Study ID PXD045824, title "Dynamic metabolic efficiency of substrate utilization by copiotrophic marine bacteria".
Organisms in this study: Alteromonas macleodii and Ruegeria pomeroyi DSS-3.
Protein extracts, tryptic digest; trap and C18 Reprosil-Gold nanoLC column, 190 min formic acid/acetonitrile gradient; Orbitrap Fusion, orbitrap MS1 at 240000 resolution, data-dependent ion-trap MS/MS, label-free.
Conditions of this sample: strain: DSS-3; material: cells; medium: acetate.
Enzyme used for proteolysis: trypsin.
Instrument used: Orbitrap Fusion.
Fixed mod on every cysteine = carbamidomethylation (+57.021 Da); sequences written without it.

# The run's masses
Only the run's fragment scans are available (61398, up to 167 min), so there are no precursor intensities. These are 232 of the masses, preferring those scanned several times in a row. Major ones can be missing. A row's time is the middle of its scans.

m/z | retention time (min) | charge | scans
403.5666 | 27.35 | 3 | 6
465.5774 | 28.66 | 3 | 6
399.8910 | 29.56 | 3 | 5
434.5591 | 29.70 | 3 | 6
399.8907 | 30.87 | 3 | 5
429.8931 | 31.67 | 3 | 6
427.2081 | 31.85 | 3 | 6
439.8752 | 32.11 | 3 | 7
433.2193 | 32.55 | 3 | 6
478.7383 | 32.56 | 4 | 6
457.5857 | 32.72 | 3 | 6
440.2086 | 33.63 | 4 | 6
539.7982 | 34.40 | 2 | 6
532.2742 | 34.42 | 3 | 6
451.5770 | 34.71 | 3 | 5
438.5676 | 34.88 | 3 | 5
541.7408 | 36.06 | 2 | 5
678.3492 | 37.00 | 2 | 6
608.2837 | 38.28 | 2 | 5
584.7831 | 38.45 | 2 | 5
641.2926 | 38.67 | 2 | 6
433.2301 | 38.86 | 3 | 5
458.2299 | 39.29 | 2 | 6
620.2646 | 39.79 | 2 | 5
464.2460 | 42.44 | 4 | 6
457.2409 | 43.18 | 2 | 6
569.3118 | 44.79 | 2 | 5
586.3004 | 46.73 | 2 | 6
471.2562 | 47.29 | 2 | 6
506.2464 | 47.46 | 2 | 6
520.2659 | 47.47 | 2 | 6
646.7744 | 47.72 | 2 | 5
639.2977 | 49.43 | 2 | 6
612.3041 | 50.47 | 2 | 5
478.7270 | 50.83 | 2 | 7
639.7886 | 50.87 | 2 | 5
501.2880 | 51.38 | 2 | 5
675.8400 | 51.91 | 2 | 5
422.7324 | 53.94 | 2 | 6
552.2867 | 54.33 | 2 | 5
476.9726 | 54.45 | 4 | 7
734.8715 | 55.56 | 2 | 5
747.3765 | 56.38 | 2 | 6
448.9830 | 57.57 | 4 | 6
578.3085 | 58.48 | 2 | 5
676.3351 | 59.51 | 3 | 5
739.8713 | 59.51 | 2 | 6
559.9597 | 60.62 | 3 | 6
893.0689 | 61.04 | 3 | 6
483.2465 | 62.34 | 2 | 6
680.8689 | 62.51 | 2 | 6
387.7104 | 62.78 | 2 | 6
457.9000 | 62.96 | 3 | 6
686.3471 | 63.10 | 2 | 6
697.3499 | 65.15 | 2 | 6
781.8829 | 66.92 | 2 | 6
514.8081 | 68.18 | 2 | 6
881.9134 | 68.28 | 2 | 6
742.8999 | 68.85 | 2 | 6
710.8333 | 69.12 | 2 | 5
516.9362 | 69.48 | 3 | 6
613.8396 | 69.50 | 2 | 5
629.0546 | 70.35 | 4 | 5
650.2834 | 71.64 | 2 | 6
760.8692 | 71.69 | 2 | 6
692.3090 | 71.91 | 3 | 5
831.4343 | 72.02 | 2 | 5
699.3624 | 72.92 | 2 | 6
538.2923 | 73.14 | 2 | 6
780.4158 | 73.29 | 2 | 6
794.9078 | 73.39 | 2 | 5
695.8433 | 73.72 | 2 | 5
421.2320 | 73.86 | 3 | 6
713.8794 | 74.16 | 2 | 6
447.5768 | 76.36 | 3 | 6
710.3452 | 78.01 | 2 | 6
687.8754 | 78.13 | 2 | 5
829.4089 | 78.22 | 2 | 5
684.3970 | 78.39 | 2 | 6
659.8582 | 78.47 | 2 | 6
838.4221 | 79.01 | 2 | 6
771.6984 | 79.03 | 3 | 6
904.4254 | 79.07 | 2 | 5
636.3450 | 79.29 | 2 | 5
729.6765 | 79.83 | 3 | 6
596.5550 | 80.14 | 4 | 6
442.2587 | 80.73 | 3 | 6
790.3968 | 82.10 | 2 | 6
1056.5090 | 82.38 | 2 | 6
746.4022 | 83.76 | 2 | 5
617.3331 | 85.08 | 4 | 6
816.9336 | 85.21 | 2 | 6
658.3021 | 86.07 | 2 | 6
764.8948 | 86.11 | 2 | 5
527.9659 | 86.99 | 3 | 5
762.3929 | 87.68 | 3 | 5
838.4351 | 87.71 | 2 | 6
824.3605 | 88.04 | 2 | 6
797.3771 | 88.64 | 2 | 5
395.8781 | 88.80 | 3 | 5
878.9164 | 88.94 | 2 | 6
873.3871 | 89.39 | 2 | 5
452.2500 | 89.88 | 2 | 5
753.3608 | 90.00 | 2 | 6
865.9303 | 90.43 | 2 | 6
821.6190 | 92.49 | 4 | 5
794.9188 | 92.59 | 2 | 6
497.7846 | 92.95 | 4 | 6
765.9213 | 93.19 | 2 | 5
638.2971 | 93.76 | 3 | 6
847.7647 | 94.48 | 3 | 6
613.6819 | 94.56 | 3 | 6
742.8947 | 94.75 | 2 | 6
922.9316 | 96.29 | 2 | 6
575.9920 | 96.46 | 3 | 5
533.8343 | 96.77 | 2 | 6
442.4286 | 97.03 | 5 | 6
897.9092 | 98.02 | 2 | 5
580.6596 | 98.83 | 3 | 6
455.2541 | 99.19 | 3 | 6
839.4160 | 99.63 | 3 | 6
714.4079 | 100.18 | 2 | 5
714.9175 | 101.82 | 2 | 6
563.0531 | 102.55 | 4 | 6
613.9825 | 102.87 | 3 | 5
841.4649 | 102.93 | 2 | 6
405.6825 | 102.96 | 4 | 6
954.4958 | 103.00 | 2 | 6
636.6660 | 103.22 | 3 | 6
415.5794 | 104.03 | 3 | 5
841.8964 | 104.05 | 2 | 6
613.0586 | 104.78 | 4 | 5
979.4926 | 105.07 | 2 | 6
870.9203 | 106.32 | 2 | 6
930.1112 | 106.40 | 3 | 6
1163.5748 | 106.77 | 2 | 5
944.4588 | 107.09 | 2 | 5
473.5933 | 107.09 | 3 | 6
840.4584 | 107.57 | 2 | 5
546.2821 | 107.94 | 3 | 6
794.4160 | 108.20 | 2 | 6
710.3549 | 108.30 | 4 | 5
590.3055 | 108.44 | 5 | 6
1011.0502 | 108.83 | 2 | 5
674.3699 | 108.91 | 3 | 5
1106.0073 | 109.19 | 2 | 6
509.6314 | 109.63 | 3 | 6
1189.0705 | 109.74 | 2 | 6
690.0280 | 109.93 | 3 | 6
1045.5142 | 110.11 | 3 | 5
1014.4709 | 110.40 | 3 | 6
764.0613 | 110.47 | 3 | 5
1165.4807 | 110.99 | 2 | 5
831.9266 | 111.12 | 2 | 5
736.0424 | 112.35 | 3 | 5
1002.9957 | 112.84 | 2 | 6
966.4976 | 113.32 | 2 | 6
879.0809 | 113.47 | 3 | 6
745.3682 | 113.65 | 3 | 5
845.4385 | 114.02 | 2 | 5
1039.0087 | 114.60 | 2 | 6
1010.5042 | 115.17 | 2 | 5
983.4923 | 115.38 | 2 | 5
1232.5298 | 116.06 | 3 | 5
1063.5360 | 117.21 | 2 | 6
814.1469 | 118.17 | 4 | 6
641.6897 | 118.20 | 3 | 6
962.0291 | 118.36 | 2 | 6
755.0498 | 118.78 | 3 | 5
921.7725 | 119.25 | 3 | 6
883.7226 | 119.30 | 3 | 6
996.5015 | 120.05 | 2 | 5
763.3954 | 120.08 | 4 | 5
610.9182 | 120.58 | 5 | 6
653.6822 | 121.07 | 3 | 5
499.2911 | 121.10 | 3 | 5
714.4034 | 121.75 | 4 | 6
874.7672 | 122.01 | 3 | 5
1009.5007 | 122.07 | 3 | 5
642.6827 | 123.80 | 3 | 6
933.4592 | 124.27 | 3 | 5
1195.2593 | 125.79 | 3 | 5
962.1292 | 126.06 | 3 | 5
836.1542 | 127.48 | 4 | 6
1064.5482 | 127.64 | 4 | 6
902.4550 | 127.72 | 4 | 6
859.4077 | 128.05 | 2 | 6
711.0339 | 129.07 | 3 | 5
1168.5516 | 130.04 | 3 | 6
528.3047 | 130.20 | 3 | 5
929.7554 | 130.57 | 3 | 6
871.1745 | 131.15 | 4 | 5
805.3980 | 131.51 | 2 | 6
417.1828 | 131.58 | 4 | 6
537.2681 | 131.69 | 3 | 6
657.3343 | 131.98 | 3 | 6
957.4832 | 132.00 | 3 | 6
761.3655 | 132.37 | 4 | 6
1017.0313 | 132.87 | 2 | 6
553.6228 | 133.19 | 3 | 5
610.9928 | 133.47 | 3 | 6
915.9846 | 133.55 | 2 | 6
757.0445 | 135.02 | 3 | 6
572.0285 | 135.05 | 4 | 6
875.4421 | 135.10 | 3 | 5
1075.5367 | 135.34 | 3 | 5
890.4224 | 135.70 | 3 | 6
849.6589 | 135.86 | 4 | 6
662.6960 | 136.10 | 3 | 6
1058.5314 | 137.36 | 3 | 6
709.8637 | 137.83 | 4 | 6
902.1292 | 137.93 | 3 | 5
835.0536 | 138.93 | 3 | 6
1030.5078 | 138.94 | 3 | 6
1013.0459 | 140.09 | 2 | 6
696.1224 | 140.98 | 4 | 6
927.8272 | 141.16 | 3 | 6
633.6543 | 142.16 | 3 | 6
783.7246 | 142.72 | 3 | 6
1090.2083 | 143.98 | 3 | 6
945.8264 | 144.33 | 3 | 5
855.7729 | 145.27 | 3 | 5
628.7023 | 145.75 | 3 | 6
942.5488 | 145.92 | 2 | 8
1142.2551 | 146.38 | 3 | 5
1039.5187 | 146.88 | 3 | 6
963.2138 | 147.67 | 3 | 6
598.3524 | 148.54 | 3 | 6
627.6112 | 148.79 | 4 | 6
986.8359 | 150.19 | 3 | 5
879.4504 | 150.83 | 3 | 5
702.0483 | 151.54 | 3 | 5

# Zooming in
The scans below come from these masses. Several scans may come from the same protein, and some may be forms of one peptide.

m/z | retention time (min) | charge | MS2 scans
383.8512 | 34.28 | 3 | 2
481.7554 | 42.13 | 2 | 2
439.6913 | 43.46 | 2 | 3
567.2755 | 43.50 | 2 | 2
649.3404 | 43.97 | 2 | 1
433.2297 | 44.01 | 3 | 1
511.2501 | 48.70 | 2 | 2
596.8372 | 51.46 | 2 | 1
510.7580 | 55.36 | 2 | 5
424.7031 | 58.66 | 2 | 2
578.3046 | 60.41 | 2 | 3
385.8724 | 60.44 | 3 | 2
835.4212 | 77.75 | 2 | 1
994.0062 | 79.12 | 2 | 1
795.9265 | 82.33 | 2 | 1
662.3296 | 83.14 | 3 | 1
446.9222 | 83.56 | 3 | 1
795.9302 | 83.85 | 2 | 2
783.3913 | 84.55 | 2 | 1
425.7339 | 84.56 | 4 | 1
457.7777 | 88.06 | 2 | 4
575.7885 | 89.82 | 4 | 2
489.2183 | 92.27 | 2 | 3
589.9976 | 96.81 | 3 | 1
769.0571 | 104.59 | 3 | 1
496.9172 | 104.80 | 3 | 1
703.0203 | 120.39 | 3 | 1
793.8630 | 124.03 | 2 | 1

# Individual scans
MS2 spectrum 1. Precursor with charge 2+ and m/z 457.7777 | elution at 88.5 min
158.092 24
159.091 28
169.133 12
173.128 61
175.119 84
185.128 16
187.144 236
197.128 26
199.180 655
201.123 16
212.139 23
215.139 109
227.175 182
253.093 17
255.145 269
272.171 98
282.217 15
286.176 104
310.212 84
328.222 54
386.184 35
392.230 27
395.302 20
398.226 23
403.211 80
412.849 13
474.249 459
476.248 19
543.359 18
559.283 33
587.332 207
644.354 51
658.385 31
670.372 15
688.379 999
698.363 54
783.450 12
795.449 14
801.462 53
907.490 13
Candidate: LITIAMPR [high, 99%]
From: Large ribosomal subunit protein uL5 (rplE, Q5LW46)
Explained peaks:
158.092 24 y1-NH3+
159.091 28 ?
169.133 12 ?
173.128 61 ?
175.119 84 y1+
185.128 16 int. IA
187.144 236 int. IT-CO
197.128 26 int. IT-H2O
199.180 655 a2+
201.123 16 ?
212.139 23 ?
215.139 109 int. IT
227.175 182 b2+
253.093 17 ?
255.145 269 y2-NH3+
272.171 98 y2+
282.217 15 ?
286.176 104 int. TIA
310.212 84 b3-H2O+
328.222 54 b3+
386.184 35 y3-NH3+
392.230 27 y7-H2O++
395.302 20 ?
398.226 23 ?
403.211 80 y3+
412.849 13 ?
474.249 459 y4+
476.248 19 ?
543.359 18 ?
559.283 33 ?
587.332 207 y5+
644.354 51 ?
658.385 31 ?
670.372 15 y6-H2O+
688.379 999 y6+
698.363 54 ?
783.450 12 y7-H2O+
795.449 14 ?
801.462 53 y7+
907.490 13 ?

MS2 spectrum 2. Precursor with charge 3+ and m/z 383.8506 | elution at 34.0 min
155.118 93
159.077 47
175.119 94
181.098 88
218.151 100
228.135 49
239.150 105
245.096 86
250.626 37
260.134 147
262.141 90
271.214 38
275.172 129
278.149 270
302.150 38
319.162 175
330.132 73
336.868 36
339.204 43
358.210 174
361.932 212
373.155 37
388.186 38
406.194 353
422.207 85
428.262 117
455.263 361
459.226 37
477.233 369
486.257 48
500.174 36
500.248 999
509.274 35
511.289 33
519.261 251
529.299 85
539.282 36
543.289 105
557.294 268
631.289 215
Candidate: VREDMPM[+15.9949]GAK [high, 99%]
From: Large ribosomal subunit protein uL5 (rplE, Q5LW46)
Explained peaks:
155.118 93 ?
159.077 47 ?
175.119 94 ?
181.098 88 ?
218.151 100 y2+
228.135 49 y5-CH4SO++
239.150 105 b2-NH3+
245.096 86 ?
250.626 37 b4++
260.134 147 y5++
262.141 90 ?
271.214 38 ?
275.172 129 y3+
278.149 270 ?
302.150 38 ?
319.162 175 ?
330.132 73 ?
336.868 36 ?
339.204 43 ?
358.210 174 y4-CH4SO+
361.932 212 ?
373.155 37 int. PM[+15.9949]GA
388.186 38 ?
406.194 353 ?
422.207 85 y4+
428.262 117 ?
455.263 361 y5-CH4SO+
459.226 37 ?
477.233 369 ?
486.257 48 ?
500.174 36 ?
500.248 999 b4+
509.274 35 ?
511.289 33 ?
519.261 251 y5+
529.299 85 ?
539.282 36 ?
543.289 105 ?
557.294 268 ?
631.289 215 b5+

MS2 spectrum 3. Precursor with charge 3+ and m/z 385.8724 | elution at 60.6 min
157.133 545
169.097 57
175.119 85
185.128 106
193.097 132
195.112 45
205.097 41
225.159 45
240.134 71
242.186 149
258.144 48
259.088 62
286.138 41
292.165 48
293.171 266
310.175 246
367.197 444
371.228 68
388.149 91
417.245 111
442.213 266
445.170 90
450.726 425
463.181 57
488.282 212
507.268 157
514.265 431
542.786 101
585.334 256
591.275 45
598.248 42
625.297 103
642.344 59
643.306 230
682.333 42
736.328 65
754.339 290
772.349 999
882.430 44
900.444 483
Candidate: AALKEEFGYK [high, 99%]
From: Large ribosomal subunit protein uL5 (rplE, Q5LW46)
Explained peaks:
157.133 545 int. AL-CO
169.097 57 ?
175.119 85 ?
185.128 106 int. AL
193.097 132 ?
195.112 45 ?
205.097 41 int. FG
225.159 45 ?
240.134 71 int. KE-H2O
242.186 149 int. LK
258.144 48 int. KE
259.088 62 ?
286.138 41 ?
292.165 48 y2-H2O+
293.171 266 ?
310.175 246 y2+
367.197 444 y3+
371.228 68 int. LKE
388.149 91 ?
417.245 111 ?
442.213 266 y7-NH3++
445.170 90 ?
450.726 425 y7++
463.181 57 int. EEFG
488.282 212 ?
507.268 157 y8++
514.265 431 y4+
542.786 101 y9++
585.334 256 ?
591.275 45 ?
598.248 42 ?
625.297 103 y5-H2O+
642.344 59 b6+
643.306 230 y5+
682.333 42 ?
736.328 65 ?
754.339 290 y6-H2O+
772.349 999 y6+
882.430 44 y7-H2O+
900.444 483 y7+

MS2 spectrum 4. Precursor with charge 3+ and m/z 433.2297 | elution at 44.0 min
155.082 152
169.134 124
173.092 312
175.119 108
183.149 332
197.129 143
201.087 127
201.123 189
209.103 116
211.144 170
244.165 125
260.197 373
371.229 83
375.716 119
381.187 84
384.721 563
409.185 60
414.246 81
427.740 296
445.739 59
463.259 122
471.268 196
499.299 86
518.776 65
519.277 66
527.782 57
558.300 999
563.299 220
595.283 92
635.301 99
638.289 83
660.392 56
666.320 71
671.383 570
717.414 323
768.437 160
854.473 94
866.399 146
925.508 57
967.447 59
Candidate: ATAEAHGATVELK [high, 99%]
From: Amidohydrolase family protein (SPO2809, Q5LPN9)
Explained peaks:
155.082 152 b2-H2O+
169.134 124 ?
173.092 312 b2+
175.119 108 ?
183.149 332 ?
197.129 143 ?
201.087 127 ?
201.123 189 ?
209.103 116 ?
211.144 170 ?
244.165 125 ?
260.197 373 y2+
371.229 83 y3-H2O+
375.716 119 ?
381.187 84 ?
384.721 563 ?
409.185 60 int. AEAH
414.246 81 ?
427.740 296 y8++
445.739 59 ?
463.259 122 y9++
471.268 196 ?
499.299 86 ?
518.776 65 y10-H2O++
519.277 66 y10-H2O++ isotope
527.782 57 y10++
558.300 999 ?
563.299 220 y11++
595.283 92 ?
635.301 99 ?
638.289 83 b7+
660.392 56 y6+
666.320 71 ?
671.383 570 ?
717.414 323 y7+
768.437 160 ?
854.473 94 y8+
866.399 146 ?
925.508 57 y9+
967.447 59 ?

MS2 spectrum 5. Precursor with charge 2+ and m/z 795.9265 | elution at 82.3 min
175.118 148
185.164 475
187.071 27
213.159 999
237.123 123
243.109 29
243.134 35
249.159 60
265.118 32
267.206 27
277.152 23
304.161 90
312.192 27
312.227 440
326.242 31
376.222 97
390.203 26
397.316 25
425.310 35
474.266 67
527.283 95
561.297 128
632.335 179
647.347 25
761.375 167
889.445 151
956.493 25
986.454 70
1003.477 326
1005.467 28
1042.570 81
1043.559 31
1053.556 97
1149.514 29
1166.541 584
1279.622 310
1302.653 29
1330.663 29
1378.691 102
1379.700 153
Candidate: VLVIYNQEASGIER [high, 99%]
From: Organic solvent tolerance-like N-terminal domain-containing protein (SPO0080, Q5LWN1)
Explained peaks:
175.118 148 y1+
185.164 475 a2+
187.071 27 ?
213.159 999 b2+
237.123 123 ?
243.109 29 int. NQ
243.134 35 int. IE
249.159 60 int. IY-CO
265.118 32 ?
267.206 27 ?
277.152 23 int. IY
304.161 90 y2+
312.192 27 ?
312.227 440 b3+
326.242 31 int. LVI
376.222 97 int. VIY
390.203 26 ?
397.316 25 a4+
425.310 35 b4+
474.266 67 y4+
527.283 95 ?
561.297 128 y5+
632.335 179 y6+
647.347 25 ?
761.375 167 y7+
889.445 151 ?
956.493 25 ?
986.454 70 y9-NH3+
1003.477 326 y9+
1005.467 28 ?
1042.570 81 ?
1043.559 31 ?
1053.556 97 ?
1149.514 29 y10-NH3+
1166.541 584 y10+
1279.622 310 y11+
1302.653 29 ?
1330.663 29 ?
1378.691 102 y12+
1379.700 153 y12+ isotope

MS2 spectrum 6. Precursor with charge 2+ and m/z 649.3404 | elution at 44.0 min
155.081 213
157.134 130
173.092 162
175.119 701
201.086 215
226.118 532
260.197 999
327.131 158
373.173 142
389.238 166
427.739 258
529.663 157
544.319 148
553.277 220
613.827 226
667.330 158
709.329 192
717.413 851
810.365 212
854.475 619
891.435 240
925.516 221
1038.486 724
The same neutral mass as scan 4, at another charge and at about the same time. Shared peaks include that scan's b2+, y2+, y7+, y8+, y8++ and y9+.
Candidate: ATAEAHGATVELK [high, 99%]
From: Amidohydrolase family protein (SPO2809, Q5LPN9)
Explained peaks:
155.081 213 b2-H2O+
157.134 130 ?
173.092 162 b2+
175.119 701 ?
201.086 215 int. AE
226.118 532 b3-H2O+
260.197 999 y2+
327.131 158 ?
373.173 142 b4+
389.238 166 y3+
427.739 258 y8++
529.663 157 ?
544.319 148 ?
553.277 220 ?
613.827 226 y12++
667.330 158 ?
709.329 192 b8+
717.413 851 y7+
810.365 212 b9+
854.475 619 y8+
891.435 240 b10-H2O+
925.516 221 y9+
1038.486 724 b11+

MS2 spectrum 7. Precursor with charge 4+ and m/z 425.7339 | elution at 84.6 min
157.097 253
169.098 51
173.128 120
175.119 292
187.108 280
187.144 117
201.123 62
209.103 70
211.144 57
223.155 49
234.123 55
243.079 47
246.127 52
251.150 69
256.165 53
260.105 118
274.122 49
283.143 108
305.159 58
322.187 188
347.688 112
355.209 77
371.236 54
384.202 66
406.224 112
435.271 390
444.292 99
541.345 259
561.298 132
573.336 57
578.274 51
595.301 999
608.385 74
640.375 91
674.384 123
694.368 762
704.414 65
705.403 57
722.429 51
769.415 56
Candidate: SISLIENGDVMLGVPR [very low, 25%]; alternatively anything else [medium, 75%]
From: Uncharacterized protein (BFV95_4391, A0AB36FNP6, Alteromonas macleodii), if the peptide is right
Explained peaks:
157.097 253 ?
169.098 51 ?
173.128 120 a2+
175.119 292 y1+
187.108 280 ?
187.144 117 ?
201.123 62 b2+
209.103 70 ?
211.144 57 ?
223.155 49 ?
234.123 55 ?
243.079 47 ?
246.127 52 ?
251.150 69 ?
256.165 53 ?
260.105 118 ?
274.122 49 ?
283.143 108 ?
305.159 58 ?
322.187 188 ?
347.688 112 ?
355.209 77 ?
371.236 54 y3+
384.202 66 ?
406.224 112 ?
435.271 390 ?
444.292 99 ?
541.345 259 y5+
561.298 132 ?
573.336 57 ?
578.274 51 ?
595.301 999 ?
608.385 74 ?
640.375 91 ?
674.384 123 ?
694.368 762 ?
704.414 65 ?
705.403 57 ?
722.429 51 ?
769.415 56 ?

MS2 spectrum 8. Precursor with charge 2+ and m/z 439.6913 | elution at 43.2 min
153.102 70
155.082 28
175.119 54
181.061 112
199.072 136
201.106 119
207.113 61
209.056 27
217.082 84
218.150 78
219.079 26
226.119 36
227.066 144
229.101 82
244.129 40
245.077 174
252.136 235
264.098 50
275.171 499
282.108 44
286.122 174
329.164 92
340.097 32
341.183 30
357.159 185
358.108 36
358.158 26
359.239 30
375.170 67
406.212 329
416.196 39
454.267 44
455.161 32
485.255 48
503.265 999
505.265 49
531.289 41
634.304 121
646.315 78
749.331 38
Candidate: EDMPMGAK [high, 99%]
From: Large ribosomal subunit protein uL5 (rplE, Q5LW46)
Explained peaks:
153.102 70 ?
155.082 28 ?
175.119 54 ?
181.061 112 ?
199.072 136 ?
201.106 119 int. MP-CO
207.113 61 ?
209.056 27 ?
217.082 84 a2+
218.150 78 y2+
219.079 26 ?
226.119 36 ?
227.066 144 b2-H2O+
229.101 82 int. MP
244.129 40 ?
245.077 174 b2+
252.136 235 y5++
264.098 50 ?
275.171 499 y3+
282.108 44 ?
286.122 174 int. PMG
329.164 92 ?
340.097 32 ?
341.183 30 ?
357.159 185 int. PMGA
358.108 36 b3-H2O+
358.158 26 ?
359.239 30 ?
375.170 67 y7++
406.212 329 y4+
416.196 39 ?
454.267 44 ?
455.161 32 b4-H2O+
485.255 48 ?
503.265 999 y5+
505.265 49 ?
531.289 41 ?
634.304 121 y6+
646.315 78 ?
749.331 38 y7+

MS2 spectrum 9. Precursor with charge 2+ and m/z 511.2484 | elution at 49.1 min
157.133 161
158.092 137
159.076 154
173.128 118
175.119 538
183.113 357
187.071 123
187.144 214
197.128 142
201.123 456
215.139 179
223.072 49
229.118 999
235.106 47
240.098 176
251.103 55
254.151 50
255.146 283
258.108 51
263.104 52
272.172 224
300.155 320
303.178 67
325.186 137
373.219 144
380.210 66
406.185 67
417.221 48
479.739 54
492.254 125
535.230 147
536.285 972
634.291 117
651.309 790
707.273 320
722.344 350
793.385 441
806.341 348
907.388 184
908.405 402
Candidate: LDAAN[+0.9840]YTPR [high, 99%]
From: Large ribosomal subunit protein uL5 (rplE, Q5LW46)
Explained peaks:
157.133 161 ?
158.092 137 y1-NH3+
159.076 154 int. DA-CO
173.128 118 ?
175.119 538 y1+
183.113 357 ?
187.071 123 int. DA
187.144 214 ?
197.128 142 ?
201.123 456 a2+
215.139 179 ?
223.072 49 ?
229.118 999 b2+
235.106 47 ?
240.098 176 ?
251.103 55 ?
254.151 50 ?
255.146 283 y2-NH3+
258.108 51 int. DAA
263.104 52 ?
272.172 224 y2+
300.155 320 b3+
303.178 67 ?
325.186 137 ?
373.219 144 y3+
380.210 66 ?
406.185 67 ?
417.221 48 ?
479.739 54 ?
492.254 125 ?
535.230 147 ?
536.285 972 y4+
634.291 117 ?
651.309 790 y5+
707.273 320 ?
722.344 350 y6+
793.385 441 y7+
806.341 348 ?
907.388 184 ?
908.405 402 y8+

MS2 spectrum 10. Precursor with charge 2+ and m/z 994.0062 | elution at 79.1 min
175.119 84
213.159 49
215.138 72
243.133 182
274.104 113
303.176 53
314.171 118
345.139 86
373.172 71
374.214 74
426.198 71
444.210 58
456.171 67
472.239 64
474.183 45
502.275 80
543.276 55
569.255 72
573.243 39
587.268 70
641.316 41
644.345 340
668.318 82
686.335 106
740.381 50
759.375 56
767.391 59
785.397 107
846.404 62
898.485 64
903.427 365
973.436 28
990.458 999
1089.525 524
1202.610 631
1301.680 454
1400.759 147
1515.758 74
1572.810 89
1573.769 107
Candidate: LEATGDVVLVSGSDAAQAQR [high, 99%]
From: Organic solvent tolerance-like N-terminal domain-containing protein (SPO0080, Q5LWN1)
Explained peaks:
175.119 84 y1+
213.159 49 int. VL
215.138 72 a2+
243.133 182 b2+
274.104 113 int. TGD
303.176 53 y2+
314.171 118 b3+
345.139 86 int. ATGD
373.172 71 int. TGDV
374.214 74 y3+
426.198 71 ?
444.210 58 ?
456.171 67 ?
472.239 64 b5+
474.183 45 ?
502.275 80 y4+
543.276 55 ?
569.255 72 b6-H2O+
573.243 39 ?
587.268 70 b6+
641.316 41 ?
644.345 340 y6+
668.318 82 b7-H2O+
686.335 106 b7+
740.381 50 ?
759.375 56 y7+
767.391 59 b8-H2O+
785.397 107 b8+
846.404 62 y8+
898.485 64 b9+
903.427 365 y9+
973.436 28 y10-NH3+
990.458 999 y10+
1089.525 524 y11+
1202.610 631 y12+
1301.680 454 y13+
1400.759 147 y14+
1515.758 74 y15+
1572.810 89 y16+
1573.769 107 ?

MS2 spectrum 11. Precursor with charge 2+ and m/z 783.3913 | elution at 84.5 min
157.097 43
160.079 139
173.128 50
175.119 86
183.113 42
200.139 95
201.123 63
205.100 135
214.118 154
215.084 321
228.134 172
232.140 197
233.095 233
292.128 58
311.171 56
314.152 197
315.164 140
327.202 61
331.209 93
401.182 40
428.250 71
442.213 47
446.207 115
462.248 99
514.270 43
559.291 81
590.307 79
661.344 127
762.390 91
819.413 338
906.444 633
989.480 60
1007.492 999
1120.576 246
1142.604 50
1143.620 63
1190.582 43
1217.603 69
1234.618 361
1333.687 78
Candidate: MTVNLTSGTAQMVGR [high, 99%]
From: Organic solvent tolerance-like N-terminal domain-containing protein (SPO0080, Q5LWN1)
Explained peaks:
157.097 43 int. VG
160.079 139 ?
173.128 50 int. TV-CO
175.119 86 y1+
183.113 42 int. TV-H2O
200.139 95 int. NL-CO
201.123 63 int. TV
205.100 135 a2+
214.118 154 int. VN
215.084 321 b2-H2O+
228.134 172 int. NL
232.140 197 y2+
233.095 233 b2+
292.128 58 ?
311.171 56 ?
314.152 197 b3-H2O+
315.164 140 int. TVN
327.202 61 int. VNL
331.209 93 y3+
401.182 40 ?
428.250 71 int. TVNL
442.213 47 ?
446.207 115 b4+
462.248 99 y4+
514.270 43 ?
559.291 81 b5+
590.307 79 y5+
661.344 127 y6+
762.390 91 y7+
819.413 338 y8+
906.444 633 y9+
989.480 60 y10-H2O+
1007.492 999 y10+
1120.576 246 y11+
1142.604 50 ?
1143.620 63 ?
1190.582 43 ?
1217.603 69 y12-NH3+
1234.618 361 y12+
1333.687 78 y13+

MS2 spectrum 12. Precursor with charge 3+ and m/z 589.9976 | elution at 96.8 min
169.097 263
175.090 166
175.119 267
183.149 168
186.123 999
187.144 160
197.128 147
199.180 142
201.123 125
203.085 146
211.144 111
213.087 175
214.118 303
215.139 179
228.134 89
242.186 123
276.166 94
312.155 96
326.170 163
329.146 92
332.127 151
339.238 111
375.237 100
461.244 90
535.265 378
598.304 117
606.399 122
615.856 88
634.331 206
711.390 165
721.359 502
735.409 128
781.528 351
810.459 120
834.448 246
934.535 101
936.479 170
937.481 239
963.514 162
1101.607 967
Candidate: NVDPLKPAVLSVCSLR [high, 99%]
From: Amidohydrolase family protein (SPO2809, Q5LPN9)
Explained peaks:
169.097 263 int. PA
175.090 166 ?
175.119 267 y1+
183.149 168 int. PL-CO
186.123 999 a2+
187.144 160 ?
197.128 147 ?
199.180 142 ?
201.123 125 int. LS
203.085 146 ?
211.144 111 int. PL
213.087 175 int. DP
214.118 303 b2+
215.139 179 ?
228.134 89 ?
242.186 123 int. LK
276.166 94 ?
312.155 96 int. VDP
326.170 163 int. DPL
329.146 92 b3+
332.127 151 ?
339.238 111 int. PLK
375.237 100 y3+
461.244 90 ?
535.265 378 y4+
598.304 117 ?
606.399 122 int. PLKPAV
615.856 88 ?
634.331 206 y5+
711.390 165 ?
721.359 502 y6+
735.409 128 ?
781.528 351 ?
810.459 120 ?
834.448 246 y7+
934.535 101 b9+
936.479 170 ?
937.481 239 ?
963.514 162 ?
1101.607 967 y10+

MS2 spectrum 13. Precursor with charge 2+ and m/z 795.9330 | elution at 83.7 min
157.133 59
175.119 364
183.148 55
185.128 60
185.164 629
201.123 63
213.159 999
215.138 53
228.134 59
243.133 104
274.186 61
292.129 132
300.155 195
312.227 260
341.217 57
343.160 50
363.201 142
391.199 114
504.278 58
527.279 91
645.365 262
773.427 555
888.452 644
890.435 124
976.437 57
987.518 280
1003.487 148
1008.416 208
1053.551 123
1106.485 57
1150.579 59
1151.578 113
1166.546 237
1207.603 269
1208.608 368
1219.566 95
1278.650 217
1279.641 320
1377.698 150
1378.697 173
Candidate: LVVAGYVDQGGSGIVR via the M+1 peak [fairly high, 90%]
From: Branched-chain amino acid ABC transporter, periplasmic substrate-binding protein (SPO1939, Q5LS31)
Explained peaks:
157.133 59 ?
175.119 364 y1+
183.148 55 ?
185.128 60 ?
185.164 629 a2+
201.123 63 ?
213.159 999 b2+
215.138 53 ?
228.134 59 int. VAG
243.133 104 ?
274.186 61 y2+
292.129 132 int. AGY
300.155 195 ?
312.227 260 b3+
341.217 57 ?
343.160 50 int. VDQ
363.201 142 ?
391.199 114 int. VAGY
504.278 58 ?
527.279 91 ?
645.365 262 y7+
773.427 555 y8+
888.452 644 y9+
890.435 124 ?
976.437 57 ?
987.518 280 y10+
1003.487 148 ?
1008.416 208 ?
1053.551 123 ?
1106.485 57 ?
1150.579 59 y11+
1151.578 113 y11+ isotope
1166.546 237 ?
1207.603 269 y12+
1208.608 368 y12+ isotope
1219.566 95 ?
1278.650 217 y13+
1279.641 320 ?
1377.698 150 y14+
1378.697 173 y14+ isotope

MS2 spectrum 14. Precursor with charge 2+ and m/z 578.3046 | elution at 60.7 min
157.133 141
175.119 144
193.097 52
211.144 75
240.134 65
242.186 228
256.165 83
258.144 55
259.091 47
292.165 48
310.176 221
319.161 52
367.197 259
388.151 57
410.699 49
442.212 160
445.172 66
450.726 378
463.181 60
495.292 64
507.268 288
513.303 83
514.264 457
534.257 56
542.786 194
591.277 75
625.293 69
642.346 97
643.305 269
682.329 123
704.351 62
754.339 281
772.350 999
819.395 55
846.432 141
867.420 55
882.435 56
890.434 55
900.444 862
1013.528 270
The same neutral mass as scan 3, at another charge and at about the same time. Shared peaks include scan 3's y3+, y4+, y5+, y6+, y7+, y7++, y8++ and y9++.
Candidate: AALKEEFGYK [high, 99%]
From: Large ribosomal subunit protein uL5 (rplE, Q5LW46)
Explained peaks:
157.133 141 ?
175.119 144 ?
193.097 52 ?
211.144 75 ?
240.134 65 int. KE-H2O
242.186 228 int. LK
256.165 83 b3+
258.144 55 int. KE
259.091 47 int. EE
292.165 48 y2-H2O+
310.176 221 y2+
319.161 52 ?
367.197 259 y3+
388.151 57 ?
410.699 49 ?
442.212 160 y7-NH3++
445.172 66 ?
450.726 378 y7++
463.181 60 int. EEFG
495.292 64 b5-H2O+
507.268 288 y8++
513.303 83 b5+
514.264 457 y4+
534.257 56 int. KEEF
542.786 194 y9++
591.277 75 ?
625.293 69 y5-H2O+
642.346 97 b6+
643.305 269 y5+
682.329 123 ?
704.351 62 ?
754.339 281 y6-H2O+
772.350 999 y6+
819.395 55 ?
846.432 141 b8+
867.420 55 ?
882.435 56 y7-H2O+
890.434 55 ?
900.444 862 y7+
1013.528 270 y8+

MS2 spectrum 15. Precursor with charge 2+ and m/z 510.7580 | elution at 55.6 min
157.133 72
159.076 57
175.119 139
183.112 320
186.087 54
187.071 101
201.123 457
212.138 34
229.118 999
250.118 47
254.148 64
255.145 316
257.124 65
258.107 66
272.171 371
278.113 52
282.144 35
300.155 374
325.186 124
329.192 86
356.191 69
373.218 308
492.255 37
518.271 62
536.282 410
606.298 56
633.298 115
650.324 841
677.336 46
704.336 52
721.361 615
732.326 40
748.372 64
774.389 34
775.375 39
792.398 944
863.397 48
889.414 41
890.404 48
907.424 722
Relative to scan 9, the neutral mass is about 0.98 Da lighter. The peaks in common include scan 9's b2+, b3+, y1+, y2+, y3+ and y4+. Shifted by that mass: scan 9's y5+ to 650.324, y6+ to 721.361, y7+ to 792.398, y8+ to 907.424.
Candidate: LDAANYTPR [high, 99%]
From: Large ribosomal subunit protein uL5 (rplE, Q5LW46)
Explained peaks:
157.133 72 ?
159.076 57 int. DA-CO
175.119 139 y1+
183.112 320 ?
186.087 54 int. AN
187.071 101 int. DA
201.123 457 a2+
212.138 34 ?
229.118 999 b2+
250.118 47 int. NY-CO
254.148 64 ?
255.145 316 y2-NH3+
257.124 65 int. AAN
258.107 66 int. DAA
272.171 371 y2+
278.113 52 int. NY
282.144 35 b3-H2O+
300.155 374 b3+
325.186 124 ?
329.192 86 ?
356.191 69 y3-NH3+
373.218 308 y3+
492.255 37 ?
518.271 62 y4-H2O+
536.282 410 y4+
606.298 56 ?
633.298 115 y5-NH3+
650.324 841 y5+
677.336 46 ?
704.336 52 y6-NH3+
721.361 615 y6+
732.326 40 ?
748.372 64 ?
774.389 34 y7-H2O+
775.375 39 y7-NH3+
792.398 944 y7+
863.397 48 ?
889.414 41 y8-H2O+
890.404 48 y8-NH3+
907.424 722 y8+

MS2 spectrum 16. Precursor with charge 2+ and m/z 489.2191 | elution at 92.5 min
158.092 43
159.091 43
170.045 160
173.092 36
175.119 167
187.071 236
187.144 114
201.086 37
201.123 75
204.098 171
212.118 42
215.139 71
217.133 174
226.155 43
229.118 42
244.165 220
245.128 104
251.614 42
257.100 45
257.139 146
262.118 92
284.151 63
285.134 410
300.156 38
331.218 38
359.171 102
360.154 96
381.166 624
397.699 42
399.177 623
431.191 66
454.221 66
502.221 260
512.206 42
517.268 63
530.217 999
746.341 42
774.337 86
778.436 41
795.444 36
Candidate: HFNMPFNA [high, 99%]
From: Large ribosomal subunit protein uL5 (rplE, Q5LW46)
Explained peaks:
158.092 43 ?
159.091 43 ?
170.045 160 ?
173.092 36 ?
175.119 167 ?
187.071 236 y2-NH3+
187.144 114 ?
201.086 37 ?
201.123 75 ?
204.098 171 y2+
212.118 42 ?
215.139 71 ?
217.133 174 int. PF-CO
226.155 43 ?
229.118 42 ?
244.165 220 ?
245.128 104 int. PF
251.614 42 ?
257.100 45 b4-NH3++
257.139 146 a2+
262.118 92 int. FN
284.151 63 ?
285.134 410 b2+
300.156 38 ?
331.218 38 ?
359.171 102 int. PFN
360.154 96 ?
381.166 624 b3-H2O+
397.699 42 ?
399.177 623 b3+
431.191 66 y4-NH3+
454.221 66 ?
502.221 260 a4+
512.206 42 b4-H2O+
517.268 63 ?
530.217 999 b4+
746.341 42 a6+
774.337 86 b6+
778.436 41 ?
795.444 36 ?

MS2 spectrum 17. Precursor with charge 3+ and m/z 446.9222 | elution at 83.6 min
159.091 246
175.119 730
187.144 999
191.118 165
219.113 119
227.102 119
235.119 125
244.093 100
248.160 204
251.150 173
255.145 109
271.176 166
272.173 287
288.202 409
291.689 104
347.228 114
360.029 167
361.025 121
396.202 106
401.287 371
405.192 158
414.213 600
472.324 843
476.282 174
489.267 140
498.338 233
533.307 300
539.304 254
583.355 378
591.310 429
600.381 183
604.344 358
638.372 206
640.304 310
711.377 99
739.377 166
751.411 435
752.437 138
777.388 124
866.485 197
Candidate: YLHPEVQALIR [high, 99%]
From: Amidohydrolase family protein (SPO2809, Q5LPN9)
Explained peaks:
159.091 246 ?
175.119 730 y1+
187.144 999 ?
191.118 165 ?
219.113 119 ?
227.102 119 ?
235.119 125 ?
244.093 100 ?
248.160 204 ?
251.150 173 ?
255.145 109 ?
271.176 166 y2-NH3+
272.173 287 ?
288.202 409 y2+
291.689 104 ?
347.228 114 ?
360.029 167 ?
361.025 121 ?
396.202 106 b3-H2O+
401.287 371 y3+
405.192 158 ?
414.213 600 b3+
472.324 843 y4+
476.282 174 ?
489.267 140 ?
498.338 233 ?
533.307 300 ?
539.304 254 ?
583.355 378 y5-NH3+
591.310 429 ?
600.381 183 y5+
604.344 358 ?
638.372 206 ?
640.304 310 b5+
711.377 99 a6+
739.377 166 b6+
751.411 435 ?
752.437 138 ?
777.388 124 ?
866.485 197 ?
Probable second peptide in the scan: AAFAWVTK [z=2] - y2+ 248.160, y3+ 347.228, y4+ 533.307, y5+ 604.344, y6+ 751.411

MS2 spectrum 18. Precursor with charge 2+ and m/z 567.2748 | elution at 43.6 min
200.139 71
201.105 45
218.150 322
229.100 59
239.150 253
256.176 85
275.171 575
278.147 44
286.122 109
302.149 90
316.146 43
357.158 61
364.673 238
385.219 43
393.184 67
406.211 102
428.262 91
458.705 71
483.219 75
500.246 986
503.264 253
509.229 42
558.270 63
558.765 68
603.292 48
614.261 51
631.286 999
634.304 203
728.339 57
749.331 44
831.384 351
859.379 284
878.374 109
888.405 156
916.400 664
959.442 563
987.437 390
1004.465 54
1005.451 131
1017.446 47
Against scan 2, the neutral mass is about 15.99 Da lighter. Recurring here: that scan's b4+, b5+, y2+ and y3+. Moved by the same mass: that scan's y4+ to 406.211, y5+ to 503.264.
Candidate: VREDMPMGAK [high, 99%]
From: Large ribosomal subunit protein uL5 (rplE, Q5LW46)
Explained peaks:
200.139 71 y2-H2O+
201.105 45 int. MP-CO
218.150 322 y2+
229.100 59 int. MP
239.150 253 b2-NH3+
256.176 85 b2+
275.171 575 y3+
278.147 44 ?
286.122 109 int. PMG
302.149 90 ?
316.146 43 b5++
357.158 61 int. PMGA
364.673 238 b6++
385.219 43 b3+
393.184 67 ?
406.211 102 y4+
428.262 91 ?
458.705 71 b8++
483.219 75 b4-NH3+
500.246 986 b4+
503.264 253 y5+
509.229 42 y9-NH3++
558.270 63 parent-H2O++
558.765 68 parent-NH3++
603.292 48 a5+
614.261 51 b5-NH3+
631.286 999 b5+
634.304 203 y6+
728.339 57 b6+
749.331 44 y7+
831.384 351 a7+
859.379 284 b7+
878.374 109 y8+
888.405 156 a8+
916.400 664 b8+
959.442 563 a9+
987.437 390 b9+
1004.465 54 ?
1005.451 131 ?
1017.446 47 y9-NH3+

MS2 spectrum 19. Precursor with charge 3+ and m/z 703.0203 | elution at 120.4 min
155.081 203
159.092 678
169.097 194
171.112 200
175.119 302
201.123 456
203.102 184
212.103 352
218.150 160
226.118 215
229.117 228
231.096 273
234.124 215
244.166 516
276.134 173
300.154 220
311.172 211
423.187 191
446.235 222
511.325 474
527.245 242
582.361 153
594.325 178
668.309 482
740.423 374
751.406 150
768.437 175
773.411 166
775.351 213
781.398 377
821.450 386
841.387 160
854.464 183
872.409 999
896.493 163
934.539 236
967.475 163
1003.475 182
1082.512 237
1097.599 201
Candidate: NFDGTVVLLFQPAEEGGGGAK via the M+1 peak [low, 60%]; alternatively anything else [low, 40%]
From: Amidohydrolase family protein (SPO2809, Q5LPN9), if the peptide is right
Explained peaks:
155.081 203 ?
159.092 678 ?
169.097 194 ?
171.112 200 ?
175.119 302 ?
201.123 456 y2-NH3+
203.102 184 ?
212.103 352 ?
218.150 160 y2+
226.118 215 ?
229.117 228 ?
231.096 273 ?
234.124 215 a2+
244.166 516 ?
276.134 173 ?
300.154 220 ?
311.172 211 ?
423.187 191 ?
446.235 222 y6+
511.325 474 ?
527.245 242 ?
582.361 153 ?
594.325 178 ?
668.309 482 ?
740.423 374 ?
751.406 150 ?
768.437 175 ?
773.411 166 ?
775.351 213 y9+
781.398 377 ?
821.450 386 ?
841.387 160 ?
854.464 183 ?
872.409 999 y10+
896.493 163 ?
934.539 236 ?
967.475 163 ?
1003.475 182 ?
1082.512 237 ?
1097.599 201 ?

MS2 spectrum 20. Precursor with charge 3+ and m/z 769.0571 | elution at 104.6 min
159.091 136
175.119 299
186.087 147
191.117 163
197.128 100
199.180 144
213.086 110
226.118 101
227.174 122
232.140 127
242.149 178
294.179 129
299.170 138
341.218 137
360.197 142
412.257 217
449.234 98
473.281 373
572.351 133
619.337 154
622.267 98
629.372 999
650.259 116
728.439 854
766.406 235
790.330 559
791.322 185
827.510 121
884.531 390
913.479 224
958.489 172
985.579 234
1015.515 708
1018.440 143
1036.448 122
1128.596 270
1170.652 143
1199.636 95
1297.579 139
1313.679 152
Candidate: AFGCDVVETGVGQTGVVGVIQGR [high, 99%]
From: Amidohydrolase family protein (SPO2809, Q5LPN9)
Explained peaks:
159.091 136 ?
175.119 299 y1+
186.087 147 int. GQ
191.117 163 a2+
197.128 100 ?
199.180 144 ?
213.086 110 ?
226.118 101 ?
227.174 122 ?
232.140 127 y2+
242.149 178 int. IQ
294.179 129 ?
299.170 138 int. IQG
341.218 137 int. VIQ
360.197 142 y3+
412.257 217 ?
449.234 98 ?
473.281 373 y4+
572.351 133 y5+
619.337 154 ?
622.267 98 a6+
629.372 999 y6+
650.259 116 b6+
728.439 854 y7+
766.406 235 ?
790.330 559 ?
791.322 185 ?
827.510 121 y8+
884.531 390 y9+
913.479 224 ?
958.489 172 ?
985.579 234 y10+
1015.515 708 y20++
1018.440 143 b10-H2O+
1036.448 122 b10+
1128.596 270 ?
1170.652 143 y12+
1199.636 95 ?
1297.579 139 ?
1313.679 152 ?
Probable second peptide in the scan: GVM[+15.9949]PMHCSANHAVGNPVDTAVFFGLSGTGK [z=4] - y5+ 449.234, y7+ 619.337, y8+ 766.406, y9+ 913.479

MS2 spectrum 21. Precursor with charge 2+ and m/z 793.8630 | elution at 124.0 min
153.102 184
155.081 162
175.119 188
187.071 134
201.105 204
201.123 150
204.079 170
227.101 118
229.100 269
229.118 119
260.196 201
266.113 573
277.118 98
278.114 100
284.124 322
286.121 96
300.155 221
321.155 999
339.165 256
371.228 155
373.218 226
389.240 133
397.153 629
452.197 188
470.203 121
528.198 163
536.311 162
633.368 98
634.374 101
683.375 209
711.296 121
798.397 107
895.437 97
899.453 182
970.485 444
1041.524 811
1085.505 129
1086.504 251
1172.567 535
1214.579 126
Candidate: EGPMMAATDFFEIK [high, 99%]
From: Amidohydrolase family protein (SPO2809, Q5LPN9)
Explained peaks:
153.102 184 ?
155.081 162 int. GP
175.119 188 ?
187.071 134 b2+
201.105 204 int. PM-CO
201.123 150 ?
204.079 170 ?
227.101 118 ?
229.100 269 int. PM
229.118 119 ?
260.196 201 y2+
266.113 573 b3-H2O+
277.118 98 int. FE
278.114 100 ?
284.124 322 b3+
286.121 96 int. GPM
300.155 221 ?
321.155 999 ?
339.165 256 ?
371.228 155 y3-H2O+
373.218 226 ?
389.240 133 y3+
397.153 629 b4-H2O+
452.197 188 ?
470.203 121 ?
528.198 163 b5-H2O+
536.311 162 y4+
633.368 98 ?
634.374 101 ?
683.375 209 y5+
711.296 121 ?
798.397 107 y6+
895.437 97 ?
899.453 182 y7+
970.485 444 y8+
1041.524 811 y9+
1085.505 129 ?
1086.504 251 ?
1172.567 535 y10+
1214.579 126 ?

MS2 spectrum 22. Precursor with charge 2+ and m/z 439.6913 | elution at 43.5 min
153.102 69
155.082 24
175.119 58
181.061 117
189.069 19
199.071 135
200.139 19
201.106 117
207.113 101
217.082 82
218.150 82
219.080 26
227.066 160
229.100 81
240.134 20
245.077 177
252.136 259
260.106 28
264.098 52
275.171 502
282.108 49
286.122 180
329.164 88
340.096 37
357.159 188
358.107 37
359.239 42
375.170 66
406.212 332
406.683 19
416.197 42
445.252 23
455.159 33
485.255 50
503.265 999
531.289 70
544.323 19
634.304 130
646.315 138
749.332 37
The same precursor as scan 8 and at about the same time. Shared peaks include scan 8's y2+, y3+, y4+, y5+, y5++, y6+, y7+ and y7++.
Candidate: EDMPMGAK [high, 99%]
From: Large ribosomal subunit protein uL5 (rplE, Q5LW46)
Explained peaks:
153.102 69 ?
155.082 24 ?
175.119 58 ?
181.061 117 ?
189.069 19 int. MG
199.071 135 ?
200.139 19 y2-H2O+
201.106 117 int. MP-CO
207.113 101 ?
217.082 82 a2+
218.150 82 y2+
219.080 26 ?
227.066 160 b2-H2O+
229.100 81 int. MP
240.134 20 ?
245.077 177 b2+
252.136 259 y5++
260.106 28 int. MGA
264.098 52 ?
275.171 502 y3+
282.108 49 ?
286.122 180 int. PMG
329.164 88 ?
340.096 37 ?
357.159 188 int. PMGA
358.107 37 b3-H2O+
359.239 42 ?
375.170 66 y7++
406.212 332 y4+
406.683 19 ?
416.197 42 ?
445.252 23 ?
455.159 33 b4-H2O+
485.255 50 ?
503.265 999 y5+
531.289 70 ?
544.323 19 ?
634.304 130 y6+
646.315 138 ?
749.332 37 y7+

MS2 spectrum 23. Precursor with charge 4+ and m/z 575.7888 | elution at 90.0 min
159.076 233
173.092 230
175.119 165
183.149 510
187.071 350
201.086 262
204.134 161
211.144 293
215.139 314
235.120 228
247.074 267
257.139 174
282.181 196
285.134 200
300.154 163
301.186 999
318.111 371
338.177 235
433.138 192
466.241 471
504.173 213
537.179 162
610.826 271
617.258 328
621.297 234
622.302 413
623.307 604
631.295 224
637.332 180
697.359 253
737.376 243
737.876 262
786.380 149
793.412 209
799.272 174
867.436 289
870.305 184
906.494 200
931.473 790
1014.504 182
Candidate: ADMDALPIAEATGLPHASTHPGK [high, 99%]
From: Amidohydrolase family protein (SPO2809, Q5LPN9)
Explained peaks:
159.076 233 a2+
173.092 230 int. AT
175.119 165 ?
183.149 510 int. LP-CO
187.071 350 b2+
201.086 262 int. AE
204.134 161 y2+
211.144 293 int. LP
215.139 314 ?
235.120 228 int. PH
247.074 267 int. DM
257.139 174 ?
282.181 196 int. ALP
285.134 200 ?
300.154 163 int. DAL
301.186 999 y3+
318.111 371 b3+
338.177 235 ?
433.138 192 b4+
466.241 471 y9++
504.173 213 b5+
537.179 162 ?
610.826 271 ?
617.258 328 b6+
621.297 234 ?
622.302 413 ?
623.307 604 ?
631.295 224 int. PHASTH
637.332 180 y13++
697.359 253 y7+
737.376 243 y15++
737.876 262 y15++ isotope
786.380 149 ?
793.412 209 ?
799.272 174 ?
867.436 289 ?
870.305 184 ?
906.494 200 ?
931.473 790 y9+
1014.504 182 ?

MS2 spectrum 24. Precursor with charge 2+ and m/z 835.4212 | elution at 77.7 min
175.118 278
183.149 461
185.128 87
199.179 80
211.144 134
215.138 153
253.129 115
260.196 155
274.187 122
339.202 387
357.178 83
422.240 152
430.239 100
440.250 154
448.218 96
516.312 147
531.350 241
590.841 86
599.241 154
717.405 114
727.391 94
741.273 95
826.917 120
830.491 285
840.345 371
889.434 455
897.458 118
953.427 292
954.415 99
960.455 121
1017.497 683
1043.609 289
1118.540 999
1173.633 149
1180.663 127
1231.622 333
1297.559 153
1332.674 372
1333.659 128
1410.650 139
Candidate: TDSDAHNVIADSALIK [high, 99%]
From: Amidohydrolase family protein (SPO2809, Q5LPN9)
Explained peaks:
175.118 278 ?
183.149 461 ?
185.128 87 ?
199.179 80 ?
211.144 134 ?
215.138 153 ?
253.129 115 ?
260.196 155 y2+
274.187 122 ?
339.202 387 ?
357.178 83 ?
422.240 152 ?
430.239 100 ?
440.250 154 ?
448.218 96 ?
516.312 147 ?
531.350 241 y5+
590.841 86 y11++
599.241 154 ?
717.405 114 y7+
727.391 94 y14++
741.273 95 b7+
826.917 120 parent-NH3++
830.491 285 y8+
840.345 371 b8+
889.434 455 ?
897.458 118 ?
953.427 292 b9+
954.415 99 ?
960.455 121 ?
1017.497 683 ?
1043.609 289 y10+
1118.540 999 ?
1173.633 149 ?
1180.663 127 y11+
1231.622 333 ?
1297.559 153 b13+
1332.674 372 ?
1333.659 128 ?
1410.650 139 b14+

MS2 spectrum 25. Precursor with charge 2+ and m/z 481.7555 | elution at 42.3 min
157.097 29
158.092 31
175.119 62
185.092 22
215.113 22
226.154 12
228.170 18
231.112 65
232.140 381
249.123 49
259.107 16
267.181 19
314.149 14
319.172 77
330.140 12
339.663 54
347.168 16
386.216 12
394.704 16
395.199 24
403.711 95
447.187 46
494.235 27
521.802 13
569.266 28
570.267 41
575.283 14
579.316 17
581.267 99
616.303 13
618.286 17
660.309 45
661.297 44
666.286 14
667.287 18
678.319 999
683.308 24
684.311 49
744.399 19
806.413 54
Candidate: GVKPSFDGR [high, 99%]
From: Large ribosomal subunit protein uL5 (rplE, Q5LW46)
Explained peaks:
157.097 29 b2+
158.092 31 y1-NH3+
175.119 62 y1+
185.092 22 int. PS
215.113 22 y2-NH3+
226.154 12 int. KP
228.170 18 int. VK
231.112 65 ?
232.140 381 y2+
249.123 49 ?
259.107 16 ?
267.181 19 b3-H2O+
314.149 14 ?
319.172 77 ?
330.140 12 y3-NH3+
339.663 54 y6++
347.168 16 y3+
386.216 12 ?
394.704 16 b8++
395.199 24 y7-NH3++
403.711 95 y7++
447.187 46 int. PSFD
494.235 27 y4+
521.802 13 ?
569.266 28 ?
570.267 41 ?
575.283 14 ?
579.316 17 ?
581.267 99 y5+
616.303 13 ?
618.286 17 ?
660.309 45 y6-H2O+
661.297 44 y6-NH3+
666.286 14 ?
667.287 18 ?
678.319 999 y6+
683.308 24 ?
684.311 49 ?
744.399 19 ?
806.413 54 y7+

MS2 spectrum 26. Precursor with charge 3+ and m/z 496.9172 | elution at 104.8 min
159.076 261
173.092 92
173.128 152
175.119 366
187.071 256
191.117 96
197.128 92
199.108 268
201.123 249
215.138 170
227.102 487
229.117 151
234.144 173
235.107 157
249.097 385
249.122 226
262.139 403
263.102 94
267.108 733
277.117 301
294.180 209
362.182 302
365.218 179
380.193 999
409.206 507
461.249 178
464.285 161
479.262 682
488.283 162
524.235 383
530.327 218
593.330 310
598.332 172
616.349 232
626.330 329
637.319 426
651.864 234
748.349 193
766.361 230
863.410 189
Candidate: EHIVFPEIDFDK [high, 99%]
From: Large ribosomal subunit protein uL5 (rplE, Q5LW46)
Explained peaks:
159.076 261 ?
173.092 92 ?
173.128 152 ?
175.119 366 ?
187.071 256 ?
191.117 96 ?
197.128 92 ?
199.108 268 int. PE-CO
201.123 249 int. ID-CO
215.138 170 ?
227.102 487 int. PE
229.117 151 int. ID
234.144 173 ?
235.107 157 int. DF-CO
249.097 385 b2-H2O+
249.122 226 ?
262.139 403 y2+
263.102 94 int. DF
267.108 733 b2+
277.117 301 ?
294.180 209 ?
362.182 302 b3-H2O+
365.218 179 ?
380.193 999 b3+
409.206 507 y3+
461.249 178 b4-H2O+
464.285 161 ?
479.262 682 b4+
488.283 162 ?
524.235 383 y4+
530.327 218 ?
593.330 310 ?
598.332 172 a5+
616.349 232 ?
626.330 329 b5+
637.319 426 y5+
651.864 234 ?
748.349 193 y6-H2O+
766.361 230 y6+
863.410 189 y7+

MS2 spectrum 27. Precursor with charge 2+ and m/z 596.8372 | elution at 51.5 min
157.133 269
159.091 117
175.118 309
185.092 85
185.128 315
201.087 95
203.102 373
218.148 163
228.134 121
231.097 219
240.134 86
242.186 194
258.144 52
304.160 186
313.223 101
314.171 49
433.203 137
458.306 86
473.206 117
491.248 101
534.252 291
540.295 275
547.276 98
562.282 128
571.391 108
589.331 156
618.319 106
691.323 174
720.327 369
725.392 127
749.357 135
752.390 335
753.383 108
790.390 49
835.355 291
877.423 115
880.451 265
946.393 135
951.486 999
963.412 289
Candidate: LKAQYAETIR [high, 99%]
From: Large ribosomal subunit protein uL5 (rplE, Q5LW46)
Explained peaks:
157.133 269 ?
159.091 117 ?
175.118 309 y1+
185.092 85 ?
185.128 315 ?
201.087 95 ?
203.102 373 ?
218.148 163 ?
228.134 121 ?
231.097 219 ?
240.134 86 ?
242.186 194 b2+
258.144 52 ?
304.160 186 ?
313.223 101 b3+
314.171 49 ?
433.203 137 ?
458.306 86 ?
473.206 117 ?
491.248 101 ?
534.252 291 ?
540.295 275 y9++
547.276 98 ?
562.282 128 ?
571.391 108 ?
589.331 156 y5+
618.319 106 ?
691.323 174 ?
720.327 369 ?
725.392 127 ?
749.357 135 ?
752.390 335 y6+
753.383 108 ?
790.390 49 ?
835.355 291 ?
877.423 115 ?
880.451 265 y7+
946.393 135 ?
951.486 999 y8+
963.412 289 ?

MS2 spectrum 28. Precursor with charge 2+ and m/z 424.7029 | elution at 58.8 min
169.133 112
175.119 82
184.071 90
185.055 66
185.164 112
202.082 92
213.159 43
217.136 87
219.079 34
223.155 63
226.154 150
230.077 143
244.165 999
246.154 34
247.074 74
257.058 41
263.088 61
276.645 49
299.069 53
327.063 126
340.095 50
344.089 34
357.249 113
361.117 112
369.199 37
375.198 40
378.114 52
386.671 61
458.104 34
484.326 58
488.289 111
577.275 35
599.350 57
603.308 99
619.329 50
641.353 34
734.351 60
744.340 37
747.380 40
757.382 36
Candidate: NDMMIPK [high, 99%]
From: Large ribosomal subunit protein uL5 (rplE, Q5LW46)
Explained peaks:
169.133 112 ?
175.119 82 ?
184.071 90 ?
185.055 66 ?
185.164 112 ?
202.082 92 a2+
213.159 43 ?
217.136 87 ?
219.079 34 int. DM-CO
223.155 63 ?
226.154 150 y2-H2O+
230.077 143 b2+
244.165 999 y2+
246.154 34 ?
247.074 74 int. DM
257.058 41 ?
263.088 61 int. MM
276.645 49 ?
299.069 53 ?
327.063 126 ?
340.095 50 ?
344.089 34 b3-NH3+
357.249 113 y3+
361.117 112 b3+
369.199 37 ?
375.198 40 ?
378.114 52 int. DMM
386.671 61 ?
458.104 34 ?
484.326 58 ?
488.289 111 y4+
577.275 35 ?
599.350 57 ?
603.308 99 ?
619.329 50 y5+
641.353 34 ?
734.351 60 y6+
744.340 37 ?
747.380 40 ?
757.382 36 ?

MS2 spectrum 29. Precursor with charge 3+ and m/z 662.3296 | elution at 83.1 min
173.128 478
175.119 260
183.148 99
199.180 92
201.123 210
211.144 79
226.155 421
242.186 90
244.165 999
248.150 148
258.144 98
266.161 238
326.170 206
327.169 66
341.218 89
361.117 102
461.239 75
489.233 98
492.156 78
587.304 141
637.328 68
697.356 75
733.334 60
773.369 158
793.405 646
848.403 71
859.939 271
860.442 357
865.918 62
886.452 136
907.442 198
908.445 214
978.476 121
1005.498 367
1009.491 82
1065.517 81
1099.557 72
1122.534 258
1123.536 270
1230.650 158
Candidate: AALKEEFGYKNDMMIPK [low, 60%]; alternatively anything else [low, 40%]
From: Large ribosomal subunit protein uL5 (rplE, Q5LW46), if the peptide is right
Explained peaks:
173.128 478 ?
175.119 260 ?
183.148 99 ?
199.180 92 ?
201.123 210 ?
211.144 79 ?
226.155 421 y2-H2O+
242.186 90 ?
244.165 999 y2+
248.150 148 b5-H2O++
258.144 98 ?
266.161 238 ?
326.170 206 ?
327.169 66 ?
341.218 89 ?
361.117 102 ?
461.239 75 ?
489.233 98 ?
492.156 78 ?
587.304 141 ?
637.328 68 ?
697.356 75 ?
733.334 60 ?
773.369 158 ?
793.405 646 ?
848.403 71 y7+
859.939 271 ?
860.442 357 ?
865.918 62 ?
886.452 136 ?
907.442 198 ?
908.445 214 ?
978.476 121 ?
1005.498 367 ?
1009.491 82 b9+
1065.517 81 ?
1099.557 72 ?
1122.534 258 y9-NH3+
1123.536 270 y9-NH3+ isotope
1230.650 158 ?
Probable second peptide in the scan: SLGSANPYNMIR [z=2] - y1+ 175.119, b2+ 201.123, b3+ 258.144, y6+ 793.405, y7+ 907.442, y8+ 978.476, y9+ 1065.517

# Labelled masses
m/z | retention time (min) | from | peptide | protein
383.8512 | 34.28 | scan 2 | VREDMPM[+15.9949]GAK | rplE
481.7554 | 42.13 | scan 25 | GVKPSFDGR | rplE
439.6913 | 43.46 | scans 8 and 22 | EDMPMGAK | rplE
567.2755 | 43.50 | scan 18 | VREDMPMGAK | rplE
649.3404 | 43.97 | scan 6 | ATAEAHGATVELK | Amidohydrolase family protein (Q5LPN9)
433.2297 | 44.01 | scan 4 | ATAEAHGATVELK | Amidohydrolase family protein (Q5LPN9)
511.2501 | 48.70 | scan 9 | LDAAN[+0.9840]YTPR | rplE
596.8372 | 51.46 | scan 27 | LKAQYAETIR | rplE
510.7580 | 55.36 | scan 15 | LDAANYTPR | rplE
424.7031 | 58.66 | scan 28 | NDMMIPK | rplE
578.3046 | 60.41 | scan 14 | AALKEEFGYK | rplE
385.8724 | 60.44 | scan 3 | AALKEEFGYK | rplE
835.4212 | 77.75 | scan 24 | TDSDAHNVIADSALIK | Amidohydrolase family protein (Q5LPN9)
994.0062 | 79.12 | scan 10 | LEATGDVVLVSGSDAAQAQR | Organic solvent tolerance-like N-terminal domain-containing protein (Q5LWN1)
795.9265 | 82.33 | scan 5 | VLVIYNQEASGIER | Organic solvent tolerance-like N-terminal domain-containing protein (Q5LWN1)
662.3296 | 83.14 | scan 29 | AALKEEFGYKNDMMIPK (uncertain) | rplE, if the peptide is right
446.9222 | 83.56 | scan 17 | YLHPEVQALIR | Amidohydrolase family protein (Q5LPN9)
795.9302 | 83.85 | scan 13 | LVVAGYVDQGGSGIVR via the M+1 peak | Branched-chain amino acid ABC transporter, periplasmic substrate-binding protein (Q5LS31)
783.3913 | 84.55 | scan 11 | MTVNLTSGTAQMVGR | Organic solvent tolerance-like N-terminal domain-containing protein (Q5LWN1)
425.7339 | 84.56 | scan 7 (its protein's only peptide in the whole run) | SISLIENGDVMLGVPR (only a guess) | Uncharacterized protein (A0AB36FNP6), if the peptide is right (rests on one peptide)
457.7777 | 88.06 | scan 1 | LITIAMPR | rplE
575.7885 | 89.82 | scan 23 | ADMDALPIAEATGLPHASTHPGK | Amidohydrolase family protein (Q5LPN9)
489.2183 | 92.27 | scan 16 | HFNMPFNA | rplE
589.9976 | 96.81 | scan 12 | NVDPLKPAVLSVCSLR | Amidohydrolase family protein (Q5LPN9)
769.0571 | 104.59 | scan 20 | AFGCDVVETGVGQTGVVGVIQGR | Amidohydrolase family protein (Q5LPN9)
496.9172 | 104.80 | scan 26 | EHIVFPEIDFDK | rplE
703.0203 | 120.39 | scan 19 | NFDGTVVLLFQPAEEGGGGAK via the M+1 peak (uncertain) | Amidohydrolase family protein (Q5LPN9), if the peptide is right
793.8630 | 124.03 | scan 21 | EGPMMAATDFFEIK | Amidohydrolase family protein (Q5LPN9)

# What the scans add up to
- Scans 1, 2, 3, 8, 9, 14, 15, 16, 18, 22, 25, 26, 27 and 28: 10 peptides of Large ribosomal subunit protein uL5 (rplE, Q5LW46). These scans cover residues 2-37, 87-96, 111-118, 124-132, 141-152 and 179-186 of its 186 residues. Scan 29 may belong here too.
- Scans 4, 6, 12, 17, 20, 21, 23 and 24: 7 peptides of Amidohydrolase family protein (SPO2809, Q5LPN9). These scans cover residues 44-66, 78-100, 179-192, 227-258, 263-273 and 282-294 of its 389 residues. Scan 19 may belong here too.
- Scans 5, 10 and 11: 3 peptides of Organic solvent tolerance-like N-terminal domain-containing protein (SPO0080, Q5LWN1). These scans cover residues 76-109 and 139-153 of its 163 residues.